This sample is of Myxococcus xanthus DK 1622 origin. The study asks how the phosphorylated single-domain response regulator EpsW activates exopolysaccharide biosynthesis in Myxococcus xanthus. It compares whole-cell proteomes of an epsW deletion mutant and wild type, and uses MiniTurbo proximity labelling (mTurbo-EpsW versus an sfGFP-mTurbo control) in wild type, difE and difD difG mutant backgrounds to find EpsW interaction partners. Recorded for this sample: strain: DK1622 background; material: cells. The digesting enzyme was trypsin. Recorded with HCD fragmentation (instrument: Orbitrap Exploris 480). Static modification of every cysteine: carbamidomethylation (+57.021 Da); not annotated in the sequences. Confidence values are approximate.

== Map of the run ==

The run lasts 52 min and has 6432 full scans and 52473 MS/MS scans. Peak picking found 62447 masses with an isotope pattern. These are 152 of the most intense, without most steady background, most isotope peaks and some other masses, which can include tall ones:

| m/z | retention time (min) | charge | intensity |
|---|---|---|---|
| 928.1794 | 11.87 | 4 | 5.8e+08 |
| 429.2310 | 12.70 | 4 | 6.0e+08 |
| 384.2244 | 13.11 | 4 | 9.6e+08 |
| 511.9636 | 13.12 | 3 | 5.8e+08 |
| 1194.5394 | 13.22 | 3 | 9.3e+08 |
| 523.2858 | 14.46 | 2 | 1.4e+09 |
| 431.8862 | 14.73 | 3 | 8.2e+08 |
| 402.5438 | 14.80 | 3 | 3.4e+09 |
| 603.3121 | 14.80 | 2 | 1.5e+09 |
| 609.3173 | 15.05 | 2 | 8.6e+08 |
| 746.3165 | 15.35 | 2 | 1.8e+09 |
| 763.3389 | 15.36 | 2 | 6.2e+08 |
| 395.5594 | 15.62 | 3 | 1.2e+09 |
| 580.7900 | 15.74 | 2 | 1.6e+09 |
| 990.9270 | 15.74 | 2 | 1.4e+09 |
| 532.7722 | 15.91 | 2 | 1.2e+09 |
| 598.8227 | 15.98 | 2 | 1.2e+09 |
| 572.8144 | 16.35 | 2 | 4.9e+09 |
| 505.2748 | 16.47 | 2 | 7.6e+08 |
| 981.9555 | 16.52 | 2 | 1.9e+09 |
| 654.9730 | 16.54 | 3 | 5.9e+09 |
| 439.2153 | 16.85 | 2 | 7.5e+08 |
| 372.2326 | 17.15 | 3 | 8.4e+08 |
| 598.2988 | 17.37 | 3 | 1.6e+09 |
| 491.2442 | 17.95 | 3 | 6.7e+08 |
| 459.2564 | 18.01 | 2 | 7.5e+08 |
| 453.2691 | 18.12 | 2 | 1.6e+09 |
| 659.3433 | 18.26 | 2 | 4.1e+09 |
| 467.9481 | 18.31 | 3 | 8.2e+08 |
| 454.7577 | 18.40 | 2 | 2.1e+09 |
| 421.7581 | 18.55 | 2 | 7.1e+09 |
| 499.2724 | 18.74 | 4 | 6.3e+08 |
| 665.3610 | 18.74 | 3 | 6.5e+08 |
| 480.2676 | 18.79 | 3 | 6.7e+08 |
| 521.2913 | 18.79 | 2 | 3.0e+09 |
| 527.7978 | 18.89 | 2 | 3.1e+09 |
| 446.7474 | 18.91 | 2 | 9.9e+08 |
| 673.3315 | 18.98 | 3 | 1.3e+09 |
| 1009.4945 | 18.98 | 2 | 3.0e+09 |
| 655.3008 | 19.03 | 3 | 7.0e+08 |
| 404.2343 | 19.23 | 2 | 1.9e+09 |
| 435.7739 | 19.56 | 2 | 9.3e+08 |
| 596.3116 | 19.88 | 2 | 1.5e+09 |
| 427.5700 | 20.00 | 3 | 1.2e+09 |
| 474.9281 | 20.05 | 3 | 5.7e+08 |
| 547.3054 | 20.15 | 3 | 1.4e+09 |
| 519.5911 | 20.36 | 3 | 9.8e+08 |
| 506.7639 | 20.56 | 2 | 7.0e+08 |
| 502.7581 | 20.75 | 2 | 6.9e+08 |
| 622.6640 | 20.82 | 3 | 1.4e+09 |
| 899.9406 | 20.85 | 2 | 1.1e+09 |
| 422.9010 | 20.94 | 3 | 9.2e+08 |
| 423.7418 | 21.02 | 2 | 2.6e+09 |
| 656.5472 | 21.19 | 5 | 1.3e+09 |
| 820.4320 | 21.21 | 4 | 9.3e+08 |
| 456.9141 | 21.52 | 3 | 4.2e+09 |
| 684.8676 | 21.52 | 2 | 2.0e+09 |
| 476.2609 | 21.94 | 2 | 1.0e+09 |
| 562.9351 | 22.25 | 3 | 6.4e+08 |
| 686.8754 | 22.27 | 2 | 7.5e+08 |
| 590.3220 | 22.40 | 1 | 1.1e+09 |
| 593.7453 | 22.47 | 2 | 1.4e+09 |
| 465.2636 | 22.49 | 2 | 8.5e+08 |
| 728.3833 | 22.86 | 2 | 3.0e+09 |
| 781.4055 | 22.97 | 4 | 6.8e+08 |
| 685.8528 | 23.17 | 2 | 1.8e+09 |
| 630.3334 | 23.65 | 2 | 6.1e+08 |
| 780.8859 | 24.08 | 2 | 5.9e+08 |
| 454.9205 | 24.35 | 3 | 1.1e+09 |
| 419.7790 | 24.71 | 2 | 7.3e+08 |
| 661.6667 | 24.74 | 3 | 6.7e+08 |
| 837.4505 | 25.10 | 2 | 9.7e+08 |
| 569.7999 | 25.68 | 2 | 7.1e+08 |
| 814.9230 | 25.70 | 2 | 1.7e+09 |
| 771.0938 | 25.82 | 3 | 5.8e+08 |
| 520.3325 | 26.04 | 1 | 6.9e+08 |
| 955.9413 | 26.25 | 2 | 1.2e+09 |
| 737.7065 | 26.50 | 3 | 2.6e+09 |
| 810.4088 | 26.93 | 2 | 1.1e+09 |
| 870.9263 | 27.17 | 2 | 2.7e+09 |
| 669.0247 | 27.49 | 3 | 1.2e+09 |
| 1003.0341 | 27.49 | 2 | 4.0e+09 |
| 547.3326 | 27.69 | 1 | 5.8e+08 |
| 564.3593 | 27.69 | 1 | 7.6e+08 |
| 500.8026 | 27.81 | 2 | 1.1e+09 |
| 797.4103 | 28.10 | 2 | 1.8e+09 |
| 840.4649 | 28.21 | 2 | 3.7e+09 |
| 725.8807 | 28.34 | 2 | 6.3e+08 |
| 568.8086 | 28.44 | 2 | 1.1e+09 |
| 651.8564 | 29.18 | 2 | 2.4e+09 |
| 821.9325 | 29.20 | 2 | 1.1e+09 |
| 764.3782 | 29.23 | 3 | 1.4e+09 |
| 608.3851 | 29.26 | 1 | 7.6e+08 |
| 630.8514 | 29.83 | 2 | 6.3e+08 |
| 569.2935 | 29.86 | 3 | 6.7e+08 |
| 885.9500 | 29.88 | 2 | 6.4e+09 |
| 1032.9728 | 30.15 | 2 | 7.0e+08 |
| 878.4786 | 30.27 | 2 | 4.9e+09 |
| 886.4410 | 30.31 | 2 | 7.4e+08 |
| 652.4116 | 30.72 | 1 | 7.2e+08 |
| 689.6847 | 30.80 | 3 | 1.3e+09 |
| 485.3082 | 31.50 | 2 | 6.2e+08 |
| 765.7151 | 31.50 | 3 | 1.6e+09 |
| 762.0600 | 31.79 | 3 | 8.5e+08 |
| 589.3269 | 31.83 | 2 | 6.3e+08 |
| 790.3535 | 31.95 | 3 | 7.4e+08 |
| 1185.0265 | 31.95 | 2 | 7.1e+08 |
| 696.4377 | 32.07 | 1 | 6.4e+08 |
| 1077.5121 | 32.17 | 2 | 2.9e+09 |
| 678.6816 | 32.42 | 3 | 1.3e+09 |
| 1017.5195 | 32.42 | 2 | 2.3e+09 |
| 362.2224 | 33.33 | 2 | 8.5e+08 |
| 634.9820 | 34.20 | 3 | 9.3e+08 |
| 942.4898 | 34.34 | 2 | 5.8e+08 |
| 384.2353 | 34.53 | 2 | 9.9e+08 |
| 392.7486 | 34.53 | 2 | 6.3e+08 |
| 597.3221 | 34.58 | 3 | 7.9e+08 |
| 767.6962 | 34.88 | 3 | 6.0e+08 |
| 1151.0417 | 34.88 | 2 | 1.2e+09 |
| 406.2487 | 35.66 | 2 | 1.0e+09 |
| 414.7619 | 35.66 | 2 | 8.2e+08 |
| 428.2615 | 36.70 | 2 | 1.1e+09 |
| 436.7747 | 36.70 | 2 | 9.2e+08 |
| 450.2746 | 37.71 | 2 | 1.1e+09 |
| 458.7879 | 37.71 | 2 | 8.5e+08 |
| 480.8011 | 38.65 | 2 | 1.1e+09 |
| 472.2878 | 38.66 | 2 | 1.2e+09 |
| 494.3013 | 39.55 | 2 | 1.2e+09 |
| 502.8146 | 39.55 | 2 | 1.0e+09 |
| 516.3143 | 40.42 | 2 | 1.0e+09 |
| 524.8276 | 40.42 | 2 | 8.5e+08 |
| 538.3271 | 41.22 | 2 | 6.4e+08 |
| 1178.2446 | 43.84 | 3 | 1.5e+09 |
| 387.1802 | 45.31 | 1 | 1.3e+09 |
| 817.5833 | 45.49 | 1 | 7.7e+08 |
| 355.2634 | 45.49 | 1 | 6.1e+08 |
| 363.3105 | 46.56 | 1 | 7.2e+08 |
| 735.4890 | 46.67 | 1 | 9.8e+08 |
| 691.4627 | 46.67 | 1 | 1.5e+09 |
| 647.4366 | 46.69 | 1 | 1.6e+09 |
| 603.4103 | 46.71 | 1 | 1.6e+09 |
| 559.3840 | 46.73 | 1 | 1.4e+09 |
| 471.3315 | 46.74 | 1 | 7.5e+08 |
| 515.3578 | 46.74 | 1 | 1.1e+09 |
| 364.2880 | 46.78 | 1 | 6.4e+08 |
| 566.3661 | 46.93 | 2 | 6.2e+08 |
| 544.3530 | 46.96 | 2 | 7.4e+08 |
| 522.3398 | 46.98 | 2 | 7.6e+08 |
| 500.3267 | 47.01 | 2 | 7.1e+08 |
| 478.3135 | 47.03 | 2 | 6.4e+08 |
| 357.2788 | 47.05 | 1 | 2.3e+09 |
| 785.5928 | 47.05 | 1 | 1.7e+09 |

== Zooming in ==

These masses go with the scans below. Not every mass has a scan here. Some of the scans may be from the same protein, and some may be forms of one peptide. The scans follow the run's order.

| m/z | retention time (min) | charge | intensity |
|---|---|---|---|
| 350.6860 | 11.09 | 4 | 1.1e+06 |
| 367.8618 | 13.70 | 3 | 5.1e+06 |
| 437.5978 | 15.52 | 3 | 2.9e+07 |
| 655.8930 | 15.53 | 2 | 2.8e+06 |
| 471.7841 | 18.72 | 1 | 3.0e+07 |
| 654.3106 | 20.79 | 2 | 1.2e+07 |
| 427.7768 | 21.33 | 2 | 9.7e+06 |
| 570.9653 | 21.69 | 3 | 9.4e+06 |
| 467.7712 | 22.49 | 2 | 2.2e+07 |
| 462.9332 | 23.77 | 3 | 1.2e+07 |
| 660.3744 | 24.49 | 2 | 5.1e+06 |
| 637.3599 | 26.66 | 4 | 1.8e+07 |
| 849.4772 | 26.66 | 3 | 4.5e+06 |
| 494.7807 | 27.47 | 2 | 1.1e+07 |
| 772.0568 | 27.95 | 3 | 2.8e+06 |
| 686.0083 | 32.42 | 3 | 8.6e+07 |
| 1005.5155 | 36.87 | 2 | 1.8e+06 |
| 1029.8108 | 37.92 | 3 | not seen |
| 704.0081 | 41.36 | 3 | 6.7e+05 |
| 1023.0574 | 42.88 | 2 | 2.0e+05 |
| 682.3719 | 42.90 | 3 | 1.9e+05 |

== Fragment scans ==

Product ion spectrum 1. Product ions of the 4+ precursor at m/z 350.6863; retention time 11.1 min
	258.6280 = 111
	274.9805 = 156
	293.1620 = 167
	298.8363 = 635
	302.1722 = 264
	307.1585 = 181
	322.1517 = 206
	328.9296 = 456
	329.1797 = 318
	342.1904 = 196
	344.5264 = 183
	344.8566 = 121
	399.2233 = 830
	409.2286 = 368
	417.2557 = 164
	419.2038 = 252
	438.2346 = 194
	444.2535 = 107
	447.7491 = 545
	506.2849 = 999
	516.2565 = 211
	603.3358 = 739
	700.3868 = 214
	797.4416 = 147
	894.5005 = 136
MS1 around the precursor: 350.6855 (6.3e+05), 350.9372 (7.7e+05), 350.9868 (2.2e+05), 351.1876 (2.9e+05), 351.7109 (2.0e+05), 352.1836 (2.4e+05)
Peptide call: SPSPHPPPPPHRP (prob. 99%)
Explained peaks:
* 298.8363 = y8(3+)
* 302.1722 = y5(2+)
* 322.1517 = int(SPH)
* 328.9296 = y12(4+)
* 329.1797 = y12(4+) isotope
* 342.1904 = y6-NH3(2+)
* 344.5264 = y9(3+)
* 399.2233 = y7(2+)
* 409.2286 = y3
* 419.2038 = int(PSPH)
* 438.2346 = y12(3+)
* 447.7491 = y8(2+)
* 506.2849 = y4
* 516.2565 = int(PSPHP)
* 603.3358 = y5
* 700.3868 = y6
* 797.4416 = y7
* 894.5005 = y8

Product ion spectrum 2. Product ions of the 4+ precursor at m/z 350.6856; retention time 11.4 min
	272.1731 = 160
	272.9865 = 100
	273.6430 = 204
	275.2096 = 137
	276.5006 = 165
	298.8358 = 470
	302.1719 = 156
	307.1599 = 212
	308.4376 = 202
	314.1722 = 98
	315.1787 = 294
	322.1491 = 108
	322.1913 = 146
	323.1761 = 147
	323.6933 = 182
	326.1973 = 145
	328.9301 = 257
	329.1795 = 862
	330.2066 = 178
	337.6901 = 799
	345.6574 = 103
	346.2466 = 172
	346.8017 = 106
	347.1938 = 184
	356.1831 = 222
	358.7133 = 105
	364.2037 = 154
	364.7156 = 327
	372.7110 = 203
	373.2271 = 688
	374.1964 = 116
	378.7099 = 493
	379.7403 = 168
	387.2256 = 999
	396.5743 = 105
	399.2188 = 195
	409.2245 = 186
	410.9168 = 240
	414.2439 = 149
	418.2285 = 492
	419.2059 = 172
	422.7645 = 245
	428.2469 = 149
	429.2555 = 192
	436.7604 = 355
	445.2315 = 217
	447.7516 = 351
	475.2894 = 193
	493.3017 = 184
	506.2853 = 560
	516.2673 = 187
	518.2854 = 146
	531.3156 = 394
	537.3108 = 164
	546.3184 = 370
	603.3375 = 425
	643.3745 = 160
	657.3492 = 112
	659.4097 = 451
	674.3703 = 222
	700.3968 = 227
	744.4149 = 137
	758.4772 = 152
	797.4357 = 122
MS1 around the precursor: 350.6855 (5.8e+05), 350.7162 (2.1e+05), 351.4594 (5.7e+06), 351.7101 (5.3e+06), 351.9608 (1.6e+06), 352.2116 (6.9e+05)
Same precursor as scan 1 and at about the same time. Shared peaks include that scan's y5, y5(2+), y6, y7, y7(2+), y8(2+), y8(3+) and y12(4+).
Peptide call: SPSPHPPPPPHRP (prob. 99%)
Explained peaks:
* 272.1731 = y2
* 298.8358 = y8(3+)
* 302.1719 = y5(2+)
* 328.9301 = y12(4+)
* 399.2188 = y7(2+)
* 409.2245 = y3
* 447.7516 = y8(2+)
* 506.2853 = y4
* 603.3375 = y5
* 700.3968 = y6
* 797.4357 = y7

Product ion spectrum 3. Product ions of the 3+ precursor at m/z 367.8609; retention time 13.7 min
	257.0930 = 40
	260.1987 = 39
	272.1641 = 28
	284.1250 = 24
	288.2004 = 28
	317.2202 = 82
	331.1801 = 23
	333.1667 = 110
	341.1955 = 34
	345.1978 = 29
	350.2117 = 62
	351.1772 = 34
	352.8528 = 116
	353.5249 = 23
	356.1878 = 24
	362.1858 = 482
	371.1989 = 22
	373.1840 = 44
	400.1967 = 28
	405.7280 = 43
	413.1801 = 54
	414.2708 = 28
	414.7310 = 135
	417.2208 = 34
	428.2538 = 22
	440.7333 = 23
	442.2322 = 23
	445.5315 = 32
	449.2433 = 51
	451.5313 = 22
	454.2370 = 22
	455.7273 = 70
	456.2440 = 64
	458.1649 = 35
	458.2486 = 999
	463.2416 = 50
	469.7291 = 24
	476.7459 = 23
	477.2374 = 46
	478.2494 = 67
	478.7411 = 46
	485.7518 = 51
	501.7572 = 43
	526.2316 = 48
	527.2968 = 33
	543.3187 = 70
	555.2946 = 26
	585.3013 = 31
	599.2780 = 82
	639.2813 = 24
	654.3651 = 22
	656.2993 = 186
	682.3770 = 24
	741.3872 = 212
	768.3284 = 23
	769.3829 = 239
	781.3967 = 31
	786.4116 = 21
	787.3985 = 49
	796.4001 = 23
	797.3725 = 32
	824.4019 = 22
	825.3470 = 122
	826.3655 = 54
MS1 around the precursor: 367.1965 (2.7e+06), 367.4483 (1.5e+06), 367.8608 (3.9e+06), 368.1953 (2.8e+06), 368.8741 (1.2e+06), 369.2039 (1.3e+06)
Peptide call: WSERPEGLK (prob. 99%)
Explained peaks:
* 260.1987 = y2
* 272.1641 = y5(2+)
* 284.1250 = int(PEG)
* 317.2202 = y3
* 350.2117 = y6(2+)
* 362.1858 = precursor-NH3(3+)
* 373.1840 = int(SER)
* 405.7280 = y7-H2O(2+)
* 413.1801 = b7-NH3(2+)
* 414.7310 = y7(2+)
* 428.2538 = y4-H2O
* 449.2433 = y8-H2O(2+)
* 458.2486 = y8(2+)
* 469.7291 = b8-NH3(2+)
* 543.3187 = y5
* 639.2813 = b5-NH3
* 682.3770 = y6-NH3
* 768.3284 = b6-NH3
* 825.3470 = b7-NH3

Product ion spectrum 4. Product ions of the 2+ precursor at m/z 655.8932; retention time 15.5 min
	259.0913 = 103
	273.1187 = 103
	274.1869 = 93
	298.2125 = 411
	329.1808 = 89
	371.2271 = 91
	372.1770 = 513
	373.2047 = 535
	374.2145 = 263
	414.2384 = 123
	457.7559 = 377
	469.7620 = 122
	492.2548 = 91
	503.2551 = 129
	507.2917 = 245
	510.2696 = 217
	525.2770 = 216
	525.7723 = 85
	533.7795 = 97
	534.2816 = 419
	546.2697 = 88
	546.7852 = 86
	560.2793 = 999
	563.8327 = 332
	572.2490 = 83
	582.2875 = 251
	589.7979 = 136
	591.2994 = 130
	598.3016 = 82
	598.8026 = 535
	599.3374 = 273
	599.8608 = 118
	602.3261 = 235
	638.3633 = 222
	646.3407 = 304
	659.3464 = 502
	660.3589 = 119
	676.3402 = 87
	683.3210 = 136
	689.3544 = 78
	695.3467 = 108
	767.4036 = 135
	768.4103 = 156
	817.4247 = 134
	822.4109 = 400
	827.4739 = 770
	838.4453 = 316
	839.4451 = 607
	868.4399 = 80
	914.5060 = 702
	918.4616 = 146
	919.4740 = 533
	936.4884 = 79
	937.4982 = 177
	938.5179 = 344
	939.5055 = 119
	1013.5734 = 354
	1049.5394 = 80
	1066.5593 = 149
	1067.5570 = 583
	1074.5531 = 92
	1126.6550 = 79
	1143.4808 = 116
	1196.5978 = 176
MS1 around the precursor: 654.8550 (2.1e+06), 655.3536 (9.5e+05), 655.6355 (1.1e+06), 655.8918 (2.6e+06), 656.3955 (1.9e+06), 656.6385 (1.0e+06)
Peptide call: IAIVSPKPQTTR (prob. 90%)
Explained peaks:
* 298.2125 = b3
* 371.2271 = int(AIVS)
* 414.2384 = y7(2+)
* 457.7559 = y8(2+)
* 507.2917 = y9(2+)
* 563.8327 = y10(2+)
* 602.3261 = y5
* 827.4739 = y7
* 914.5060 = y8
* 1013.5734 = y9
* 1126.6550 = y10
Probable second peptide in the scan: NAHSATTWSGQYVGGAEAR, 3+, precursor 654.97. Ions: y5 503.2551, y6 560.2793, y7 659.3464, y8 822.4109

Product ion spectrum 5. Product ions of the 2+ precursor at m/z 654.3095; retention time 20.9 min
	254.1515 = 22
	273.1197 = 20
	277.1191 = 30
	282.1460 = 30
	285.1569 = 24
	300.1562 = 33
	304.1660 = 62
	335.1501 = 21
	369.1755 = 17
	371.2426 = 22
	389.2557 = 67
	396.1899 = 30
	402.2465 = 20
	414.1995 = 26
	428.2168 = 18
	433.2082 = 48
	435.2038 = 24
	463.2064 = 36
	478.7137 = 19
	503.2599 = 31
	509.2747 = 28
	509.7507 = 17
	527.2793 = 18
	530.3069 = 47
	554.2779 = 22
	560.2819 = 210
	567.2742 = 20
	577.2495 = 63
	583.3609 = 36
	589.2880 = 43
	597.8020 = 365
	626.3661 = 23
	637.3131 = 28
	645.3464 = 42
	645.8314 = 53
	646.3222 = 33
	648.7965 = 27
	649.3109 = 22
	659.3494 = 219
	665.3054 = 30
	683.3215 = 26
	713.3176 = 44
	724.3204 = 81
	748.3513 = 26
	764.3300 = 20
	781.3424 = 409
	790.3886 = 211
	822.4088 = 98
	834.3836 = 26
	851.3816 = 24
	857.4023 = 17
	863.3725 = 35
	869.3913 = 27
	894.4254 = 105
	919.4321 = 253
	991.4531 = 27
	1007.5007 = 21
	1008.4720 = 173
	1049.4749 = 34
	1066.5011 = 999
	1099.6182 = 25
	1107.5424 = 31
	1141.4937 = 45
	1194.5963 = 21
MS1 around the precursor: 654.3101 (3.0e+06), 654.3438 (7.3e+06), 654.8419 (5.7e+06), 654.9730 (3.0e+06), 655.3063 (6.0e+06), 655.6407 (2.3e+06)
Peptide call: EAVNLGFNQCR (prob. 99%)
Explained peaks:
* 282.1460 = b3-H2O
* 285.1569 = int(AVN)
* 300.1562 = b3
* 335.1501 = y2
* 396.1899 = b4-H2O
* 414.1995 = b4
* 463.2064 = y3
* 509.2747 = b5-H2O
* 527.2793 = b5
* 554.2779 = y9(2+)
* 567.2742 = b6-NH3
* 577.2495 = y4
* 724.3204 = y5
* 781.3424 = y6
* 894.4254 = y7
* 991.4531 = y8-NH3
* 1008.4720 = y8
* 1107.5424 = y9
Probable second peptide in the scan: IKFEMEQNLR, 2+, precursor 654.34. Ions: b3 389.2557, y3 402.2465, y4 530.3069, y5 659.3494, y6 790.3886, y7 919.4321, y8 1066.5011, y9 1194.5963

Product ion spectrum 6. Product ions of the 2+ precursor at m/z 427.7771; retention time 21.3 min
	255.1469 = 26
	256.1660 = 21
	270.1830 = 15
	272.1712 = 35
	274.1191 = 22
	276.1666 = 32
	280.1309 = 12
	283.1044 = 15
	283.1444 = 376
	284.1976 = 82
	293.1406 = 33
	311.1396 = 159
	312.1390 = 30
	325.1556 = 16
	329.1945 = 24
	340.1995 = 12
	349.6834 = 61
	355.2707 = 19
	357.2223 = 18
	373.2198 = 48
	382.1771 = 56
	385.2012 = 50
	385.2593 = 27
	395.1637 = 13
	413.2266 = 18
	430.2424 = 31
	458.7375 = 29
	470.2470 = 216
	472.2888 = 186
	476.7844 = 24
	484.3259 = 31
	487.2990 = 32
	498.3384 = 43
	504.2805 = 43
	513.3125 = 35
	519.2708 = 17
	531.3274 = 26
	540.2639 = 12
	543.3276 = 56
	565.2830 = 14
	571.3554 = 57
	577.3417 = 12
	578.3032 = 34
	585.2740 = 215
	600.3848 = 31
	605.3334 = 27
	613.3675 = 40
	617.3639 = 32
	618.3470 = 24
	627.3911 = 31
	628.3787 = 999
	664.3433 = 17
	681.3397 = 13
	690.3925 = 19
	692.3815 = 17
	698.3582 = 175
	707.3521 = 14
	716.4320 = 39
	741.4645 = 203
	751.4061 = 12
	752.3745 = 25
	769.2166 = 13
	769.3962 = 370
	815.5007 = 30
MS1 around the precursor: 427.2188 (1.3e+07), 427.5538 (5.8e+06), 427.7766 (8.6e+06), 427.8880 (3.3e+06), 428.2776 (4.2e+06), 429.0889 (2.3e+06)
Peptide call: ILGVVTRP (prob. 99%)
Explained peaks:
* 255.1469 = y2-NH3
* 256.1660 = int(GVV)
* 270.1830 = int(LGV)
* 272.1712 = y2
* 284.1976 = b3
* 357.2223 = int(VTR)
* 373.2198 = y3
* 472.2888 = y4
* 571.3554 = y5
* 628.3787 = y6
* 741.4645 = y7

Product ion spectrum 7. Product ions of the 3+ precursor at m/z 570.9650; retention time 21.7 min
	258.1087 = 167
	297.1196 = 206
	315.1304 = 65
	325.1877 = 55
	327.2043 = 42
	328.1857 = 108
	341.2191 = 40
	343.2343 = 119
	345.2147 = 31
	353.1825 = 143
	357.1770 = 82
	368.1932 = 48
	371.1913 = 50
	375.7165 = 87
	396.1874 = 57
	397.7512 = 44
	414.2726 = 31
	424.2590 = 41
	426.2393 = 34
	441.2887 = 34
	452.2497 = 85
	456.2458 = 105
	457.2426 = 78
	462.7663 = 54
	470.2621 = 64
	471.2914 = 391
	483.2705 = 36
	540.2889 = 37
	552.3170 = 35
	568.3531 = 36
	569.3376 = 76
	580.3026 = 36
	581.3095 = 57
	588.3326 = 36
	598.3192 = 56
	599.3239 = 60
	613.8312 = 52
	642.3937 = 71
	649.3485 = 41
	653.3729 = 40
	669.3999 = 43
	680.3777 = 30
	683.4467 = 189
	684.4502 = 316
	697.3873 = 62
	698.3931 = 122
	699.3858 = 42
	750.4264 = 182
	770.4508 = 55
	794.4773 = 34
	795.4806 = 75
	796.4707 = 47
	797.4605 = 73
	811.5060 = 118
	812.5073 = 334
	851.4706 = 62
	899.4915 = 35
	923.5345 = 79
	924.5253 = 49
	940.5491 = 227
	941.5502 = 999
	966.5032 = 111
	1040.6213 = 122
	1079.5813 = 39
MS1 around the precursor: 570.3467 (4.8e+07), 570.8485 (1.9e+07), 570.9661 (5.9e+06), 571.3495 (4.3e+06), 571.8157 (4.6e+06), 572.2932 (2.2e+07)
Peptide call: EGQVAFIDTPGIHQAK (prob. 99%)
Explained peaks:
* 297.1196 = b3-H2O
* 315.1304 = b3
* 375.7165 = y7(2+)
* 396.1874 = b4-H2O
* 426.2393 = y8(2+)
* 483.2705 = y4
* 540.2889 = y10(2+)
* 613.8312 = y11(2+)
* 649.3485 = y12(2+)
* 653.3729 = y6
* 750.4264 = y7
* 851.4706 = y8
* 966.5032 = y9
* 1079.5813 = y10

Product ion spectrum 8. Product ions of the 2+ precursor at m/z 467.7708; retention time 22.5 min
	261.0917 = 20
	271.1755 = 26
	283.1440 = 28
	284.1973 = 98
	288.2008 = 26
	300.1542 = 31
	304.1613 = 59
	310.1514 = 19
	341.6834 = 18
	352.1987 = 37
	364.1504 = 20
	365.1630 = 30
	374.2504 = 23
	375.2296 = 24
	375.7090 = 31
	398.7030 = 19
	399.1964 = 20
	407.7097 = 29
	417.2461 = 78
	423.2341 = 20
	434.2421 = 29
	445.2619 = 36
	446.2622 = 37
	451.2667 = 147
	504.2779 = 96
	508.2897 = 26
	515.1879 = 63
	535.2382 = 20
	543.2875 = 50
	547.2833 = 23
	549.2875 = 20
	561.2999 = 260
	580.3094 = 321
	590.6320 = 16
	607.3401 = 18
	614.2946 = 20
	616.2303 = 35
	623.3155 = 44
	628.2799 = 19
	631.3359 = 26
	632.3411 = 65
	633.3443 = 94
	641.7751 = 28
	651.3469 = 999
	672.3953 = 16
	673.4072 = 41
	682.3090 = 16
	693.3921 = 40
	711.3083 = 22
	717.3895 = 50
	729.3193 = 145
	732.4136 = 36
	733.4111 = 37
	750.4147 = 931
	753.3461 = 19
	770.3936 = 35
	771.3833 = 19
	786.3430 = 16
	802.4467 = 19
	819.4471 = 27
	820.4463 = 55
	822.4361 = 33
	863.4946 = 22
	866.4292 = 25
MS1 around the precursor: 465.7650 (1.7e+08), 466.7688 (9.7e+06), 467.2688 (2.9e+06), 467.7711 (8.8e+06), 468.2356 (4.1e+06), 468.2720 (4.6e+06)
Peptide call: ALVAEYIR (prob. 99%)
Explained peaks:
* 271.1755 = y2-NH3
* 284.1973 = b3
* 288.2008 = y2
* 300.1542 = int(VAE)
* 364.1504 = int(AEY)
* 375.7090 = y6(2+)
* 434.2421 = y3-NH3
* 451.2667 = y3
* 580.3094 = y4
* 651.3469 = y5
* 750.4147 = y6
* 863.4946 = y7
Probable second peptide in the scan: LTHFDDLGSLER, 3+, precursor 468.24. Ions: y2 304.1613, b3 352.1987, y3 417.2461, y4 504.2779, y5 561.2999, b5 614.2946, b6 729.3193

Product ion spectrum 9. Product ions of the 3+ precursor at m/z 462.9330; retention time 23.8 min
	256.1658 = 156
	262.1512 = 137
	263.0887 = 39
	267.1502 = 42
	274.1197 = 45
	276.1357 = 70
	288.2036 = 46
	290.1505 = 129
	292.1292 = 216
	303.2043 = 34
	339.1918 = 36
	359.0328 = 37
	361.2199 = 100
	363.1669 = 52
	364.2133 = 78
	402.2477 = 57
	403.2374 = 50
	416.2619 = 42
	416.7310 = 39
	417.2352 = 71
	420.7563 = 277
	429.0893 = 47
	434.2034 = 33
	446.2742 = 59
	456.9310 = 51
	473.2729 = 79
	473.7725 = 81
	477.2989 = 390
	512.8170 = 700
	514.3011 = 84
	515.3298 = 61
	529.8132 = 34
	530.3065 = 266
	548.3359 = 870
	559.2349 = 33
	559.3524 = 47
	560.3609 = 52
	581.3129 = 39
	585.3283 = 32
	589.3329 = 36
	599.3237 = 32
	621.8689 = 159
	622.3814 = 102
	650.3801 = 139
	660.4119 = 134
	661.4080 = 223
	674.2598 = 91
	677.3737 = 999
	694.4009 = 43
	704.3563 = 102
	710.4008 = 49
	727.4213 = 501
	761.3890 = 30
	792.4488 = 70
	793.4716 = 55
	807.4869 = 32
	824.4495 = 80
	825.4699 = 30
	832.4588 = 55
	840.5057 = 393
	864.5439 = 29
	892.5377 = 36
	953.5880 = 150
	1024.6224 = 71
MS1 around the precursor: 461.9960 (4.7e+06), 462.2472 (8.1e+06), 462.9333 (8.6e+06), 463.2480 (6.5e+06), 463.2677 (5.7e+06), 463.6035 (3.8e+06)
Peptide call: SGFAALIGRPNVGK (prob. 99%)
Explained peaks:
* 256.1658 = int(AAL)
* 274.1197 = b3-H2O
* 276.1357 = int(GFA)
* 290.1505 = int(FAA)
* 292.1292 = b3
* 303.2043 = y3
* 363.1669 = b4
* 364.2133 = y7(2+)
* 403.2374 = int(FAAL)
* 420.7563 = y8(2+)
* 434.2034 = b5
* 456.9310 = precursor-H2O(3+)
* 477.2989 = y9(2+)
* 512.8170 = y10(2+)
* 514.3011 = y5
* 548.3359 = y11(2+)
* 621.8689 = y12(2+)
* 650.3801 = y13(2+)
* 710.4008 = y7-NH3
* 727.4213 = y7
* 840.5057 = y8
* 953.5880 = y9
* 1024.6224 = y10

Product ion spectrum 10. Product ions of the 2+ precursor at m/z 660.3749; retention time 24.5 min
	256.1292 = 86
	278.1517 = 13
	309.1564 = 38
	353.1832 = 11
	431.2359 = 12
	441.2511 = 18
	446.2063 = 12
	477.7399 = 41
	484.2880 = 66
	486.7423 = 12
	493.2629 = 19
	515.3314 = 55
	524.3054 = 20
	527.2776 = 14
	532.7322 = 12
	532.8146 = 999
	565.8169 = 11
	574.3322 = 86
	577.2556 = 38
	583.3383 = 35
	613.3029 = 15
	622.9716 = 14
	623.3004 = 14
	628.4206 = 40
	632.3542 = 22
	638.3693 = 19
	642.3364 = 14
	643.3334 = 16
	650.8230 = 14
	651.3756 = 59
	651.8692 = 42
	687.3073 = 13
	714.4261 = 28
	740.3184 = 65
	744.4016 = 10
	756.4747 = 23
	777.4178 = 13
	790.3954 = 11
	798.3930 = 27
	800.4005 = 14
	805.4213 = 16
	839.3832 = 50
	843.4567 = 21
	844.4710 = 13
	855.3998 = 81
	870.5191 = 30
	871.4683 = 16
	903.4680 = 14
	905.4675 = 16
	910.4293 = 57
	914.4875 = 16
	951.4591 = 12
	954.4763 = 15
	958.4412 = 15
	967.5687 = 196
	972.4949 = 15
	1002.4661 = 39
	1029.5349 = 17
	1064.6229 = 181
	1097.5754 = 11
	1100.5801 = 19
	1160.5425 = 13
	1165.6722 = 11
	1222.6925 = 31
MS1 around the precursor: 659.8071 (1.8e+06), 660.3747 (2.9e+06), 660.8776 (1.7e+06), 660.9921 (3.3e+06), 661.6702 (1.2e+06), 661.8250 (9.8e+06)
Peptide call: PGTPPNQLGGLIR (prob. 99%)
Explained peaks:
* 256.1292 = b3
* 309.1564 = int(PPN)
* 353.1832 = b4
* 484.2880 = y9(2+)
* 515.3314 = y5
* 524.3054 = y10-NH3(2+)
* 532.8146 = y10(2+)
* 574.3322 = y11-H2O(2+)
* 583.3383 = y11(2+)
* 628.4206 = y6
* 651.3756 = precursor-H2O(2+)
* 651.8692 = precursor-NH3(2+)
* 756.4747 = y7
* 805.4213 = b8
* 870.5191 = y8
* 967.5687 = y9
* 1064.6229 = y10
* 1165.6722 = y11
* 1222.6925 = y12

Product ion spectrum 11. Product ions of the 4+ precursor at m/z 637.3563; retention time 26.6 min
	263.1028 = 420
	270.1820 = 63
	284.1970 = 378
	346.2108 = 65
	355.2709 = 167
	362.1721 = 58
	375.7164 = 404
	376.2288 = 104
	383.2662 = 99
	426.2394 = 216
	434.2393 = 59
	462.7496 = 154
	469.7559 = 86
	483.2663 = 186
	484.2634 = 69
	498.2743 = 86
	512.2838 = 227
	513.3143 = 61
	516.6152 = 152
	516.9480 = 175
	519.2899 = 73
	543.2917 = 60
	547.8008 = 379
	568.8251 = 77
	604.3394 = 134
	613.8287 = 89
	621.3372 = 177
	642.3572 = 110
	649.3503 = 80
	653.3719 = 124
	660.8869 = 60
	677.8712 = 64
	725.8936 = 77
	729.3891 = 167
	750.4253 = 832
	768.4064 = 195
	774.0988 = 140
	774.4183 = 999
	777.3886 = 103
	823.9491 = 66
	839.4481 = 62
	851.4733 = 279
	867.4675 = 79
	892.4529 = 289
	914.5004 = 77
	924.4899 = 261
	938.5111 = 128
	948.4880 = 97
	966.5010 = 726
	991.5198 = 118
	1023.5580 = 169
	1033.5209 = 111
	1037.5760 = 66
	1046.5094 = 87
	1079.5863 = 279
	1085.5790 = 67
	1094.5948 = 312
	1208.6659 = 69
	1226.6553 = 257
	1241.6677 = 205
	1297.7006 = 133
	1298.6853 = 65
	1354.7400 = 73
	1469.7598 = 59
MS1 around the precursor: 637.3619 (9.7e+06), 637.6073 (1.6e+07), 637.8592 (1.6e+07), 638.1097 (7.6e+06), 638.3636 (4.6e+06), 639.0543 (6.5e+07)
Against scan 7, this peptide measures about 835.52 Da heavier. Shared peaks include that scan's y7, y7(2+), y8, y8(2+), y9, y10, y11(2+) and y12(2+).
Peptide call: ILGVVTRPEGQVAFIDTPGIHQAK (prob. 99%)
Explained peaks:
* 270.1820 = int(LGV)
* 284.1970 = b3
* 346.2108 = y3
* 355.2709 = a4
* 375.7164 = y7(2+)
* 383.2662 = b4
* 426.2394 = y8(2+)
* 483.2663 = y4
* 613.8287 = y11(2+)
* 649.3503 = y12(2+)
* 653.3719 = y6
* 660.8869 = b13(2+)
* 750.4253 = y7
* 851.4733 = y8
* 938.5111 = b18-H2O(2+)
* 948.4880 = y9-H2O
* 966.5010 = y9
* 1079.5863 = y10
* 1226.6553 = y11
* 1297.7006 = y12

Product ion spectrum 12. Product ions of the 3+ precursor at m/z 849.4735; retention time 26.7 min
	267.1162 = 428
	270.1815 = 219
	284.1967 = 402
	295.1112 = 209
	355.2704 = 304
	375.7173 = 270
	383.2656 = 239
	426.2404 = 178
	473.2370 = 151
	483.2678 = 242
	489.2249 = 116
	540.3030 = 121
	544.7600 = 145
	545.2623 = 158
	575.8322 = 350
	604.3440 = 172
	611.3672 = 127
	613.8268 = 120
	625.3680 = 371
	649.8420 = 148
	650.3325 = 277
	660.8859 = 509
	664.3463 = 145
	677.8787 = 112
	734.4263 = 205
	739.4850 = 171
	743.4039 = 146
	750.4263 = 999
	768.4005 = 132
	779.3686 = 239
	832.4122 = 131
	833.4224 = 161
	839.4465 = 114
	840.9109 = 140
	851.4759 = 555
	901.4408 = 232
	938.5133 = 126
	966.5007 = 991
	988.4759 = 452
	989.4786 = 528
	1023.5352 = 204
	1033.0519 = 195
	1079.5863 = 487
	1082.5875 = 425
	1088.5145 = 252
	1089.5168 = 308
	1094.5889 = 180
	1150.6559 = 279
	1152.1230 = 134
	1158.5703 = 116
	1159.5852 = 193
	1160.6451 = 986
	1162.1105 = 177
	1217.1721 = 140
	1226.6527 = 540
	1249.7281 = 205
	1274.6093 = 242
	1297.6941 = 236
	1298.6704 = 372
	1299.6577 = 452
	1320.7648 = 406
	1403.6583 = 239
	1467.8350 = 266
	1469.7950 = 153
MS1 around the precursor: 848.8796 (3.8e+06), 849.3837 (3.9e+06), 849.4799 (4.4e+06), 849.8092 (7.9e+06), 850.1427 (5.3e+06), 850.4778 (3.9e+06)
The same neutral mass as scan 11, at another charge and at about the same time. Recurring here: that scan's y7(2+), y8, y8(2+), y9, y10, y11, y11(2+) and y12.
Peptide call: ILGVVTRPEGQVAFIDTPGIHQAK (prob. 99%)
Explained peaks:
* 270.1815 = int(LGV)
* 284.1967 = b3
* 355.2704 = a4
* 375.7173 = y7(2+)
* 383.2656 = b4
* 426.2404 = y8(2+)
* 483.2678 = y4
* 540.3030 = y10(2+)
* 575.8322 = b11(2+)
* 613.8268 = y11(2+)
* 625.3680 = b12(2+)
* 660.8859 = b13(2+)
* 734.4263 = b14(2+)
* 739.4850 = b7
* 750.4263 = y7
* 851.4759 = y8
* 938.5133 = b18-H2O(2+)
* 966.5007 = y9
* 1033.0519 = y19(2+)
* 1079.5863 = y10
* 1082.5875 = y20(2+)
* 1150.6559 = b11
* 1152.1230 = y22-NH3(2+)
* 1217.1721 = y23(2+)
* 1226.6527 = y11
* 1249.7281 = b12
* 1297.6941 = y12
* 1320.7648 = b13
* 1467.8350 = b14

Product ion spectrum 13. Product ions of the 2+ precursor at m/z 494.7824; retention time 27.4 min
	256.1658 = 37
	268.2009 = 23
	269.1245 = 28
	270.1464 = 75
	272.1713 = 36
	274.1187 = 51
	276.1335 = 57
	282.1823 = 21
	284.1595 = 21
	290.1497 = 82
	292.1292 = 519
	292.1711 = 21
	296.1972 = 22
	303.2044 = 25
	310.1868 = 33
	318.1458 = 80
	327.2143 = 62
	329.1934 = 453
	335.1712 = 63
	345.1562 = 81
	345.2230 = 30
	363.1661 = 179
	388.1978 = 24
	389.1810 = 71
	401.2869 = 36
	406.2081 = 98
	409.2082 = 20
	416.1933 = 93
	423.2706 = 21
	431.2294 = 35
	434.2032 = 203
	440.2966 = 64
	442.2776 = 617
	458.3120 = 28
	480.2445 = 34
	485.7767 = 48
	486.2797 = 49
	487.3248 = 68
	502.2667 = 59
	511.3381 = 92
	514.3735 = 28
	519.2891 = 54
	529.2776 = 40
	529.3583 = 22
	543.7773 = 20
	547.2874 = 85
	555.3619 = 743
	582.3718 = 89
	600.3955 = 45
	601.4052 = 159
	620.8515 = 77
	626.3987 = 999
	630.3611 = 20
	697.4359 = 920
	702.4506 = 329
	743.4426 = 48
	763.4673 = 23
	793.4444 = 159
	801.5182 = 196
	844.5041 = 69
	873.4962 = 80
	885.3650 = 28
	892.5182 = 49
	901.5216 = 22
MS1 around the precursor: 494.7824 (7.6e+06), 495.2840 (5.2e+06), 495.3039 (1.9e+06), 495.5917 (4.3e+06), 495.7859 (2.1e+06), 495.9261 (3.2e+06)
Compared with scan 9, this peptide measures about 398.23 Da lighter. Recurring here: that scan's b3, b4 and b5. Shifted by that mass: that scan's y7 to 329.1934 (y3 here), y8 to 442.2776 (y4 here), y9 to 555.3619 (y5 here), y10 to 626.3987 (y6 here).
Peptide call: SGFAALIGRP (prob. 99%)
Explained peaks:
* 256.1658 = int(AAL)
* 272.1713 = y2
* 274.1187 = b3-H2O
* 276.1335 = int(GFA)
* 290.1497 = int(FAA)
* 292.1292 = b3
* 327.2143 = int(IGR)
* 329.1934 = y3
* 335.1712 = a4
* 345.1562 = b4-H2O
* 363.1661 = b4
* 406.2081 = a5
* 416.1933 = b5-H2O
* 434.2032 = b5
* 440.2966 = int(LIGR)
* 442.2776 = y4
* 485.7767 = precursor-H2O(2+)
* 486.2797 = precursor-H2O(2+) isotope
* 519.2891 = a6
* 529.2776 = b6-H2O
* 547.2874 = b6
* 555.3619 = y5
* 626.3987 = y6
* 697.4359 = y7
* 844.5041 = y8
* 873.4962 = b9
* 901.5216 = y9

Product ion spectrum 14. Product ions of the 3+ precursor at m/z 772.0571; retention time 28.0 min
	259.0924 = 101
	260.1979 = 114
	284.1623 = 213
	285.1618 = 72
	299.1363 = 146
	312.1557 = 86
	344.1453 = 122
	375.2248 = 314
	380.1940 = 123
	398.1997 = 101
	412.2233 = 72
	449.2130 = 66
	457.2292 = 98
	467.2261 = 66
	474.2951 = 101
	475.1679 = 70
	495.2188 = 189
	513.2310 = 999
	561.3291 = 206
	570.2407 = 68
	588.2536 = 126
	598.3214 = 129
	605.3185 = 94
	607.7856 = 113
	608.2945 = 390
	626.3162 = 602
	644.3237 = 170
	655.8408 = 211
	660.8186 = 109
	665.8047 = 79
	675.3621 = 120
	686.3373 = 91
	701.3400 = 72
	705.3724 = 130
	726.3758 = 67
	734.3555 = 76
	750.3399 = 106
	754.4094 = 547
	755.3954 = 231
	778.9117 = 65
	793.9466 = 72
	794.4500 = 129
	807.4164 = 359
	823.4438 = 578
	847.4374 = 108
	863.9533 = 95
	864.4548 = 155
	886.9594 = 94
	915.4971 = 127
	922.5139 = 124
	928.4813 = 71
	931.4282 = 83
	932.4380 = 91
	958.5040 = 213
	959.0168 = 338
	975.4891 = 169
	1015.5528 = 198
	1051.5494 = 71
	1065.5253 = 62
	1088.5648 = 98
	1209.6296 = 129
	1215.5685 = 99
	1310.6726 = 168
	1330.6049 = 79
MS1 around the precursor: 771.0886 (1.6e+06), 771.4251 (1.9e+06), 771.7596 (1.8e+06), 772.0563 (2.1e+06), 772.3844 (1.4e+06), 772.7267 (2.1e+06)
Peptide call: LSEEEIGFVTGTEVPHEALTR (prob. 99%)
Explained peaks:
* 312.1557 = b3-H2O
* 412.2233 = y7(2+)
* 475.1679 = int(SEEE)
* 570.2407 = b5-H2O
* 588.2536 = b5
* 605.3185 = y11(2+)
* 655.8408 = y12(2+)
* 701.3400 = b6
* 705.3724 = y13(2+)
* 726.3758 = y6
* 778.9117 = y14(2+)
* 807.4164 = y15(2+)
* 823.4438 = y7
* 863.9533 = y16(2+)
* 864.4548 = y16(2+) isotope
* 922.5139 = y8
* 928.4813 = y17(2+)
* 1051.5494 = y9
* 1209.6296 = y11
* 1310.6726 = y12

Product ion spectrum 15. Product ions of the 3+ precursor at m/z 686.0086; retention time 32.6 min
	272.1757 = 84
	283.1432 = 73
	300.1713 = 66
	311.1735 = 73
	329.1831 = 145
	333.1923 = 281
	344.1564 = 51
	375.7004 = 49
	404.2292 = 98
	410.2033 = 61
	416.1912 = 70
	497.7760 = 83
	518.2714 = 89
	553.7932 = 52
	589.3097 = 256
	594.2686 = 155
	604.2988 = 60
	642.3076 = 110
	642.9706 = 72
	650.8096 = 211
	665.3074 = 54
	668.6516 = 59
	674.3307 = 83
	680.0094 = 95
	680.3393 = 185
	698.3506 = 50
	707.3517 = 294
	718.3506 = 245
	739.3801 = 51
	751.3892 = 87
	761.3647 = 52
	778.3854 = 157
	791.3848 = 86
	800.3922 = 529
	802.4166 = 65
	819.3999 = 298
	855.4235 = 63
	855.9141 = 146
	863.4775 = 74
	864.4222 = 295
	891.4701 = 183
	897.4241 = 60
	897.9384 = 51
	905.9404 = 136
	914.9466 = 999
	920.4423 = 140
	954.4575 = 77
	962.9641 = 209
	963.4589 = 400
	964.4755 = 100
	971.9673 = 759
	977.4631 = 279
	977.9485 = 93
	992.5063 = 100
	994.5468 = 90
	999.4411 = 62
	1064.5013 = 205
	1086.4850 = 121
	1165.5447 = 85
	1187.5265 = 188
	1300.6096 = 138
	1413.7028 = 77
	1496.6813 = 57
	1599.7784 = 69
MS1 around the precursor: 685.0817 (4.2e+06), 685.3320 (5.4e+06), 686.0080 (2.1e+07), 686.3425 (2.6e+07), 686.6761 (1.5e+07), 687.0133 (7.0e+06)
Peptide call: none found

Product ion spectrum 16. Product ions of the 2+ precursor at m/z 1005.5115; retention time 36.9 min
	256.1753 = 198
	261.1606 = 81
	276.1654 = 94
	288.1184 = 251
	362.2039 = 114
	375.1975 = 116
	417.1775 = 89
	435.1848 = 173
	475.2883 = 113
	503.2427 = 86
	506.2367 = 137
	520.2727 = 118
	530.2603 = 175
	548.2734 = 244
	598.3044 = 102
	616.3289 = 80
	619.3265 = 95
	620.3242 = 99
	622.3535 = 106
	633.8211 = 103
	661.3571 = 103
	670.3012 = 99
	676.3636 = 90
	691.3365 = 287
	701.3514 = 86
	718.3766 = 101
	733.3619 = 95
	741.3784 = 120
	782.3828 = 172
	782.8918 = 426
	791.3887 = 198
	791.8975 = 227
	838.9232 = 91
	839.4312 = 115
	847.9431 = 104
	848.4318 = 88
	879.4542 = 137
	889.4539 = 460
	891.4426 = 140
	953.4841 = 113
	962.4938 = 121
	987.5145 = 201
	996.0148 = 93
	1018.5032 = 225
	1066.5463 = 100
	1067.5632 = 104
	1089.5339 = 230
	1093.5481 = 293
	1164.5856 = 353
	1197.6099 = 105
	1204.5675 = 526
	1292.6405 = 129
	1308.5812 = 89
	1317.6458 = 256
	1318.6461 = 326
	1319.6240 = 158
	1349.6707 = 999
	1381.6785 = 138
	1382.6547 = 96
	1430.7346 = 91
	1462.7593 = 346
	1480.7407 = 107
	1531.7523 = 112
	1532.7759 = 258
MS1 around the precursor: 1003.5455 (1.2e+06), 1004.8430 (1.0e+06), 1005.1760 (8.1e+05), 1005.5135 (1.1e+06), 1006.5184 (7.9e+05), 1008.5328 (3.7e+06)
Peptide call: SAEFLLGQADVDAAFLSGAK (prob. 99%)
Explained peaks:
* 288.1184 = b3
* 362.2039 = y4
* 417.1775 = b4-H2O
* 435.1848 = b4
* 475.2883 = y5
* 520.2727 = a5
* 530.2603 = b5-H2O
* 548.2734 = b5
* 622.3535 = y6
* 661.3571 = b6
* 676.3636 = y7-NH3
* 718.3766 = b7
* 879.4542 = y9
* 953.4841 = y19-NH3(2+)
* 1093.5481 = y11
* 1164.5856 = y12
* 1292.6405 = y13
* 1317.6458 = b13
* 1318.6461 = b13 isotope
* 1349.6707 = y14
* 1462.7593 = y15

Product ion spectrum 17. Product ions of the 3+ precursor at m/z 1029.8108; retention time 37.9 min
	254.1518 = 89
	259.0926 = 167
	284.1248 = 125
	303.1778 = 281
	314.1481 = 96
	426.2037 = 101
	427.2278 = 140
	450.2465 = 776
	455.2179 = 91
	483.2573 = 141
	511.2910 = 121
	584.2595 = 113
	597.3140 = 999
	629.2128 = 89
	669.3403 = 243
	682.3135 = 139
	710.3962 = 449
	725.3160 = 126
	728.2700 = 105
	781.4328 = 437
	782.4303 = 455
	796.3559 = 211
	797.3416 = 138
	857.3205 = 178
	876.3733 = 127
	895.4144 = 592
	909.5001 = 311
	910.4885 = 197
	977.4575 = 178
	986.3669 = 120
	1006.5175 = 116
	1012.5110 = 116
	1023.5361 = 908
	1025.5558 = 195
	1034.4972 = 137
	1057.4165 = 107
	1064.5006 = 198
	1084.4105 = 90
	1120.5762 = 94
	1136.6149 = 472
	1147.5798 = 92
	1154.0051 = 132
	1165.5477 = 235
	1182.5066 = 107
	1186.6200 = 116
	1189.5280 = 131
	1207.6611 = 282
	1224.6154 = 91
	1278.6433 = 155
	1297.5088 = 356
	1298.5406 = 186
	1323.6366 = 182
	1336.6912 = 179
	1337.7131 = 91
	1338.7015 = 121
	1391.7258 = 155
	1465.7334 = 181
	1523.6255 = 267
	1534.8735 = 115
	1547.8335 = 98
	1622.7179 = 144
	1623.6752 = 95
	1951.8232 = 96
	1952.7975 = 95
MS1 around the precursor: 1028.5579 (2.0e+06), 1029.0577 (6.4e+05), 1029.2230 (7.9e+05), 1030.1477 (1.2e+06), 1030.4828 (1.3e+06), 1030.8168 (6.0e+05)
Peptide call: no peptide assigned
Part of the spectrum fits: AAAPDPSDAVNGDDPEVEEAINQALFFQR, 3+, precursor 1029.48. Ions: y2 303.1778, y3 450.2465, y4 597.3140, y5 710.3962, y6 781.4328, b10 895.4144, y7 909.5001, y8 1023.5361, y9 1136.6149, y10 1207.6611

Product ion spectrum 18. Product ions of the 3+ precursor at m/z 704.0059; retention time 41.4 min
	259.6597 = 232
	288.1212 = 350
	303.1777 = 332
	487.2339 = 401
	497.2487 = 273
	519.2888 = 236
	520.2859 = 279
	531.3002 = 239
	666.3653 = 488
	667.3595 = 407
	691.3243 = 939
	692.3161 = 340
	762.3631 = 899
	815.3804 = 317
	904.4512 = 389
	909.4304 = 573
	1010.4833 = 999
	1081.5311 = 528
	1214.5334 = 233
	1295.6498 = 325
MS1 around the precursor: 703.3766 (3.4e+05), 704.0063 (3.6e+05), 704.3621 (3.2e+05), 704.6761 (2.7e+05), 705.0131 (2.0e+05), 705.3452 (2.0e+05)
Peptide call: DATGEELVTLATFACEVGAR (prob. 90%)
Explained peaks:
* 288.1212 = b3
* 303.1777 = y3
* 691.3243 = y6
* 762.3631 = y7
* 815.3804 = b8
* 909.4304 = y8
* 1010.4833 = y9
* 1295.6498 = y12

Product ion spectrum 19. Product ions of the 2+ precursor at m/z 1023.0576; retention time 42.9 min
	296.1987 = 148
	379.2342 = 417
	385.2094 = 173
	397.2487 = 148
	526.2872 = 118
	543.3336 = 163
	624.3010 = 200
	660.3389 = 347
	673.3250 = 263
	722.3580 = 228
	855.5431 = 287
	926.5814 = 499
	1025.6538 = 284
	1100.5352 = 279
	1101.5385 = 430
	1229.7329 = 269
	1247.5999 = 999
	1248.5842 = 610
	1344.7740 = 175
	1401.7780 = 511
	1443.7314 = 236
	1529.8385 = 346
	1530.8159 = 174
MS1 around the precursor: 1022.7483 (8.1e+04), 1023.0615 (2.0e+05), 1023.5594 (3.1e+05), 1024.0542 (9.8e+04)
Peptide call: VVDTTGAGDGFVAGLLQGLVR (prob. 90%)
Explained peaks:
* 855.5431 = y8
* 926.5814 = y9
* 1025.6538 = y10
* 1101.5385 = b12-H2O
* 1229.7329 = y12
* 1247.5999 = b14
* 1344.7740 = y13
* 1401.7780 = y14
* 1529.8385 = y16

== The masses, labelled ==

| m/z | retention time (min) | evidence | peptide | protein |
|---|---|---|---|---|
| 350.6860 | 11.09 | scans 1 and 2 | SPSPHPPPPPHRP | Lipoprotein (Q1CYH8) |
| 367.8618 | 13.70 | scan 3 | WSERPEGLK | era |
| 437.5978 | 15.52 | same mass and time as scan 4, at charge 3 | IAIVSPKPQTTR | era |
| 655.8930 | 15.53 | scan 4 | IAIVSPKPQTTR | era |
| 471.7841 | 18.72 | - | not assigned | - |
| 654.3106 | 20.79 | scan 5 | EAVNLGFNQCR | Lipoprotein (Q1CYH8) |
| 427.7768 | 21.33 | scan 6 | ILGVVTRP | era |
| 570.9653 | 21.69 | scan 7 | EGQVAFIDTPGIHQAK | era |
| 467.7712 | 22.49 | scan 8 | ALVAEYIR | era |
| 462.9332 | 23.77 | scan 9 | SGFAALIGRPNVGK | era |
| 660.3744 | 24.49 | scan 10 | PGTPPNQLGGLIR | era |
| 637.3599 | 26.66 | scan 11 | ILGVVTRPEGQVAFIDTPGIHQAK | era |
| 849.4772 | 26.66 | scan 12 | ILGVVTRPEGQVAFIDTPGIHQAK | era |
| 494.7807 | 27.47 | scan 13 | SGFAALIGRP | era |
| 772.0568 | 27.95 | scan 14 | LSEEEIGFVTGTEVPHEALTR | cscK |
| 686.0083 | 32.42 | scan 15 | not assigned | - |
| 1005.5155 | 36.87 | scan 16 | SAEFLLGQADVDAAFLSGAK | cscK |
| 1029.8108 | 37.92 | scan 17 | not assigned | - |
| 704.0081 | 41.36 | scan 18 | DATGEELVTLATFACEVGAR | cscK |
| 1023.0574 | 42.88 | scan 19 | VVDTTGAGDGFVAGLLQGLVR | cscK |
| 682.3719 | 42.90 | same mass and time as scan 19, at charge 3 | VVDTTGAGDGFVAGLLQGLVR | cscK |

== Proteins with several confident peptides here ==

- Scans 1, 2 and 5: 2 peptides of Lipoprotein (MXAN_6421, Q1CYH8). These scans cover residues 25-37 and 44-54 of its 134 residues.
- Scans 3, 4, 6, 7, 8, 9, 10, 11, 12 and 13: 9 peptides of GTPase Era (era, Q1D5X6). These scans cover residues 9-22, 34-45, 48-71, 196-203, 234-246 and 301-309 of its 314 residues.
- Scans 14, 16, 18 and 19: 4 peptides of Fructokinase (cscK, Q1D7T3). These scans cover residues 121-140, 205-225, 261-281 and 291-310 of its 340 residues.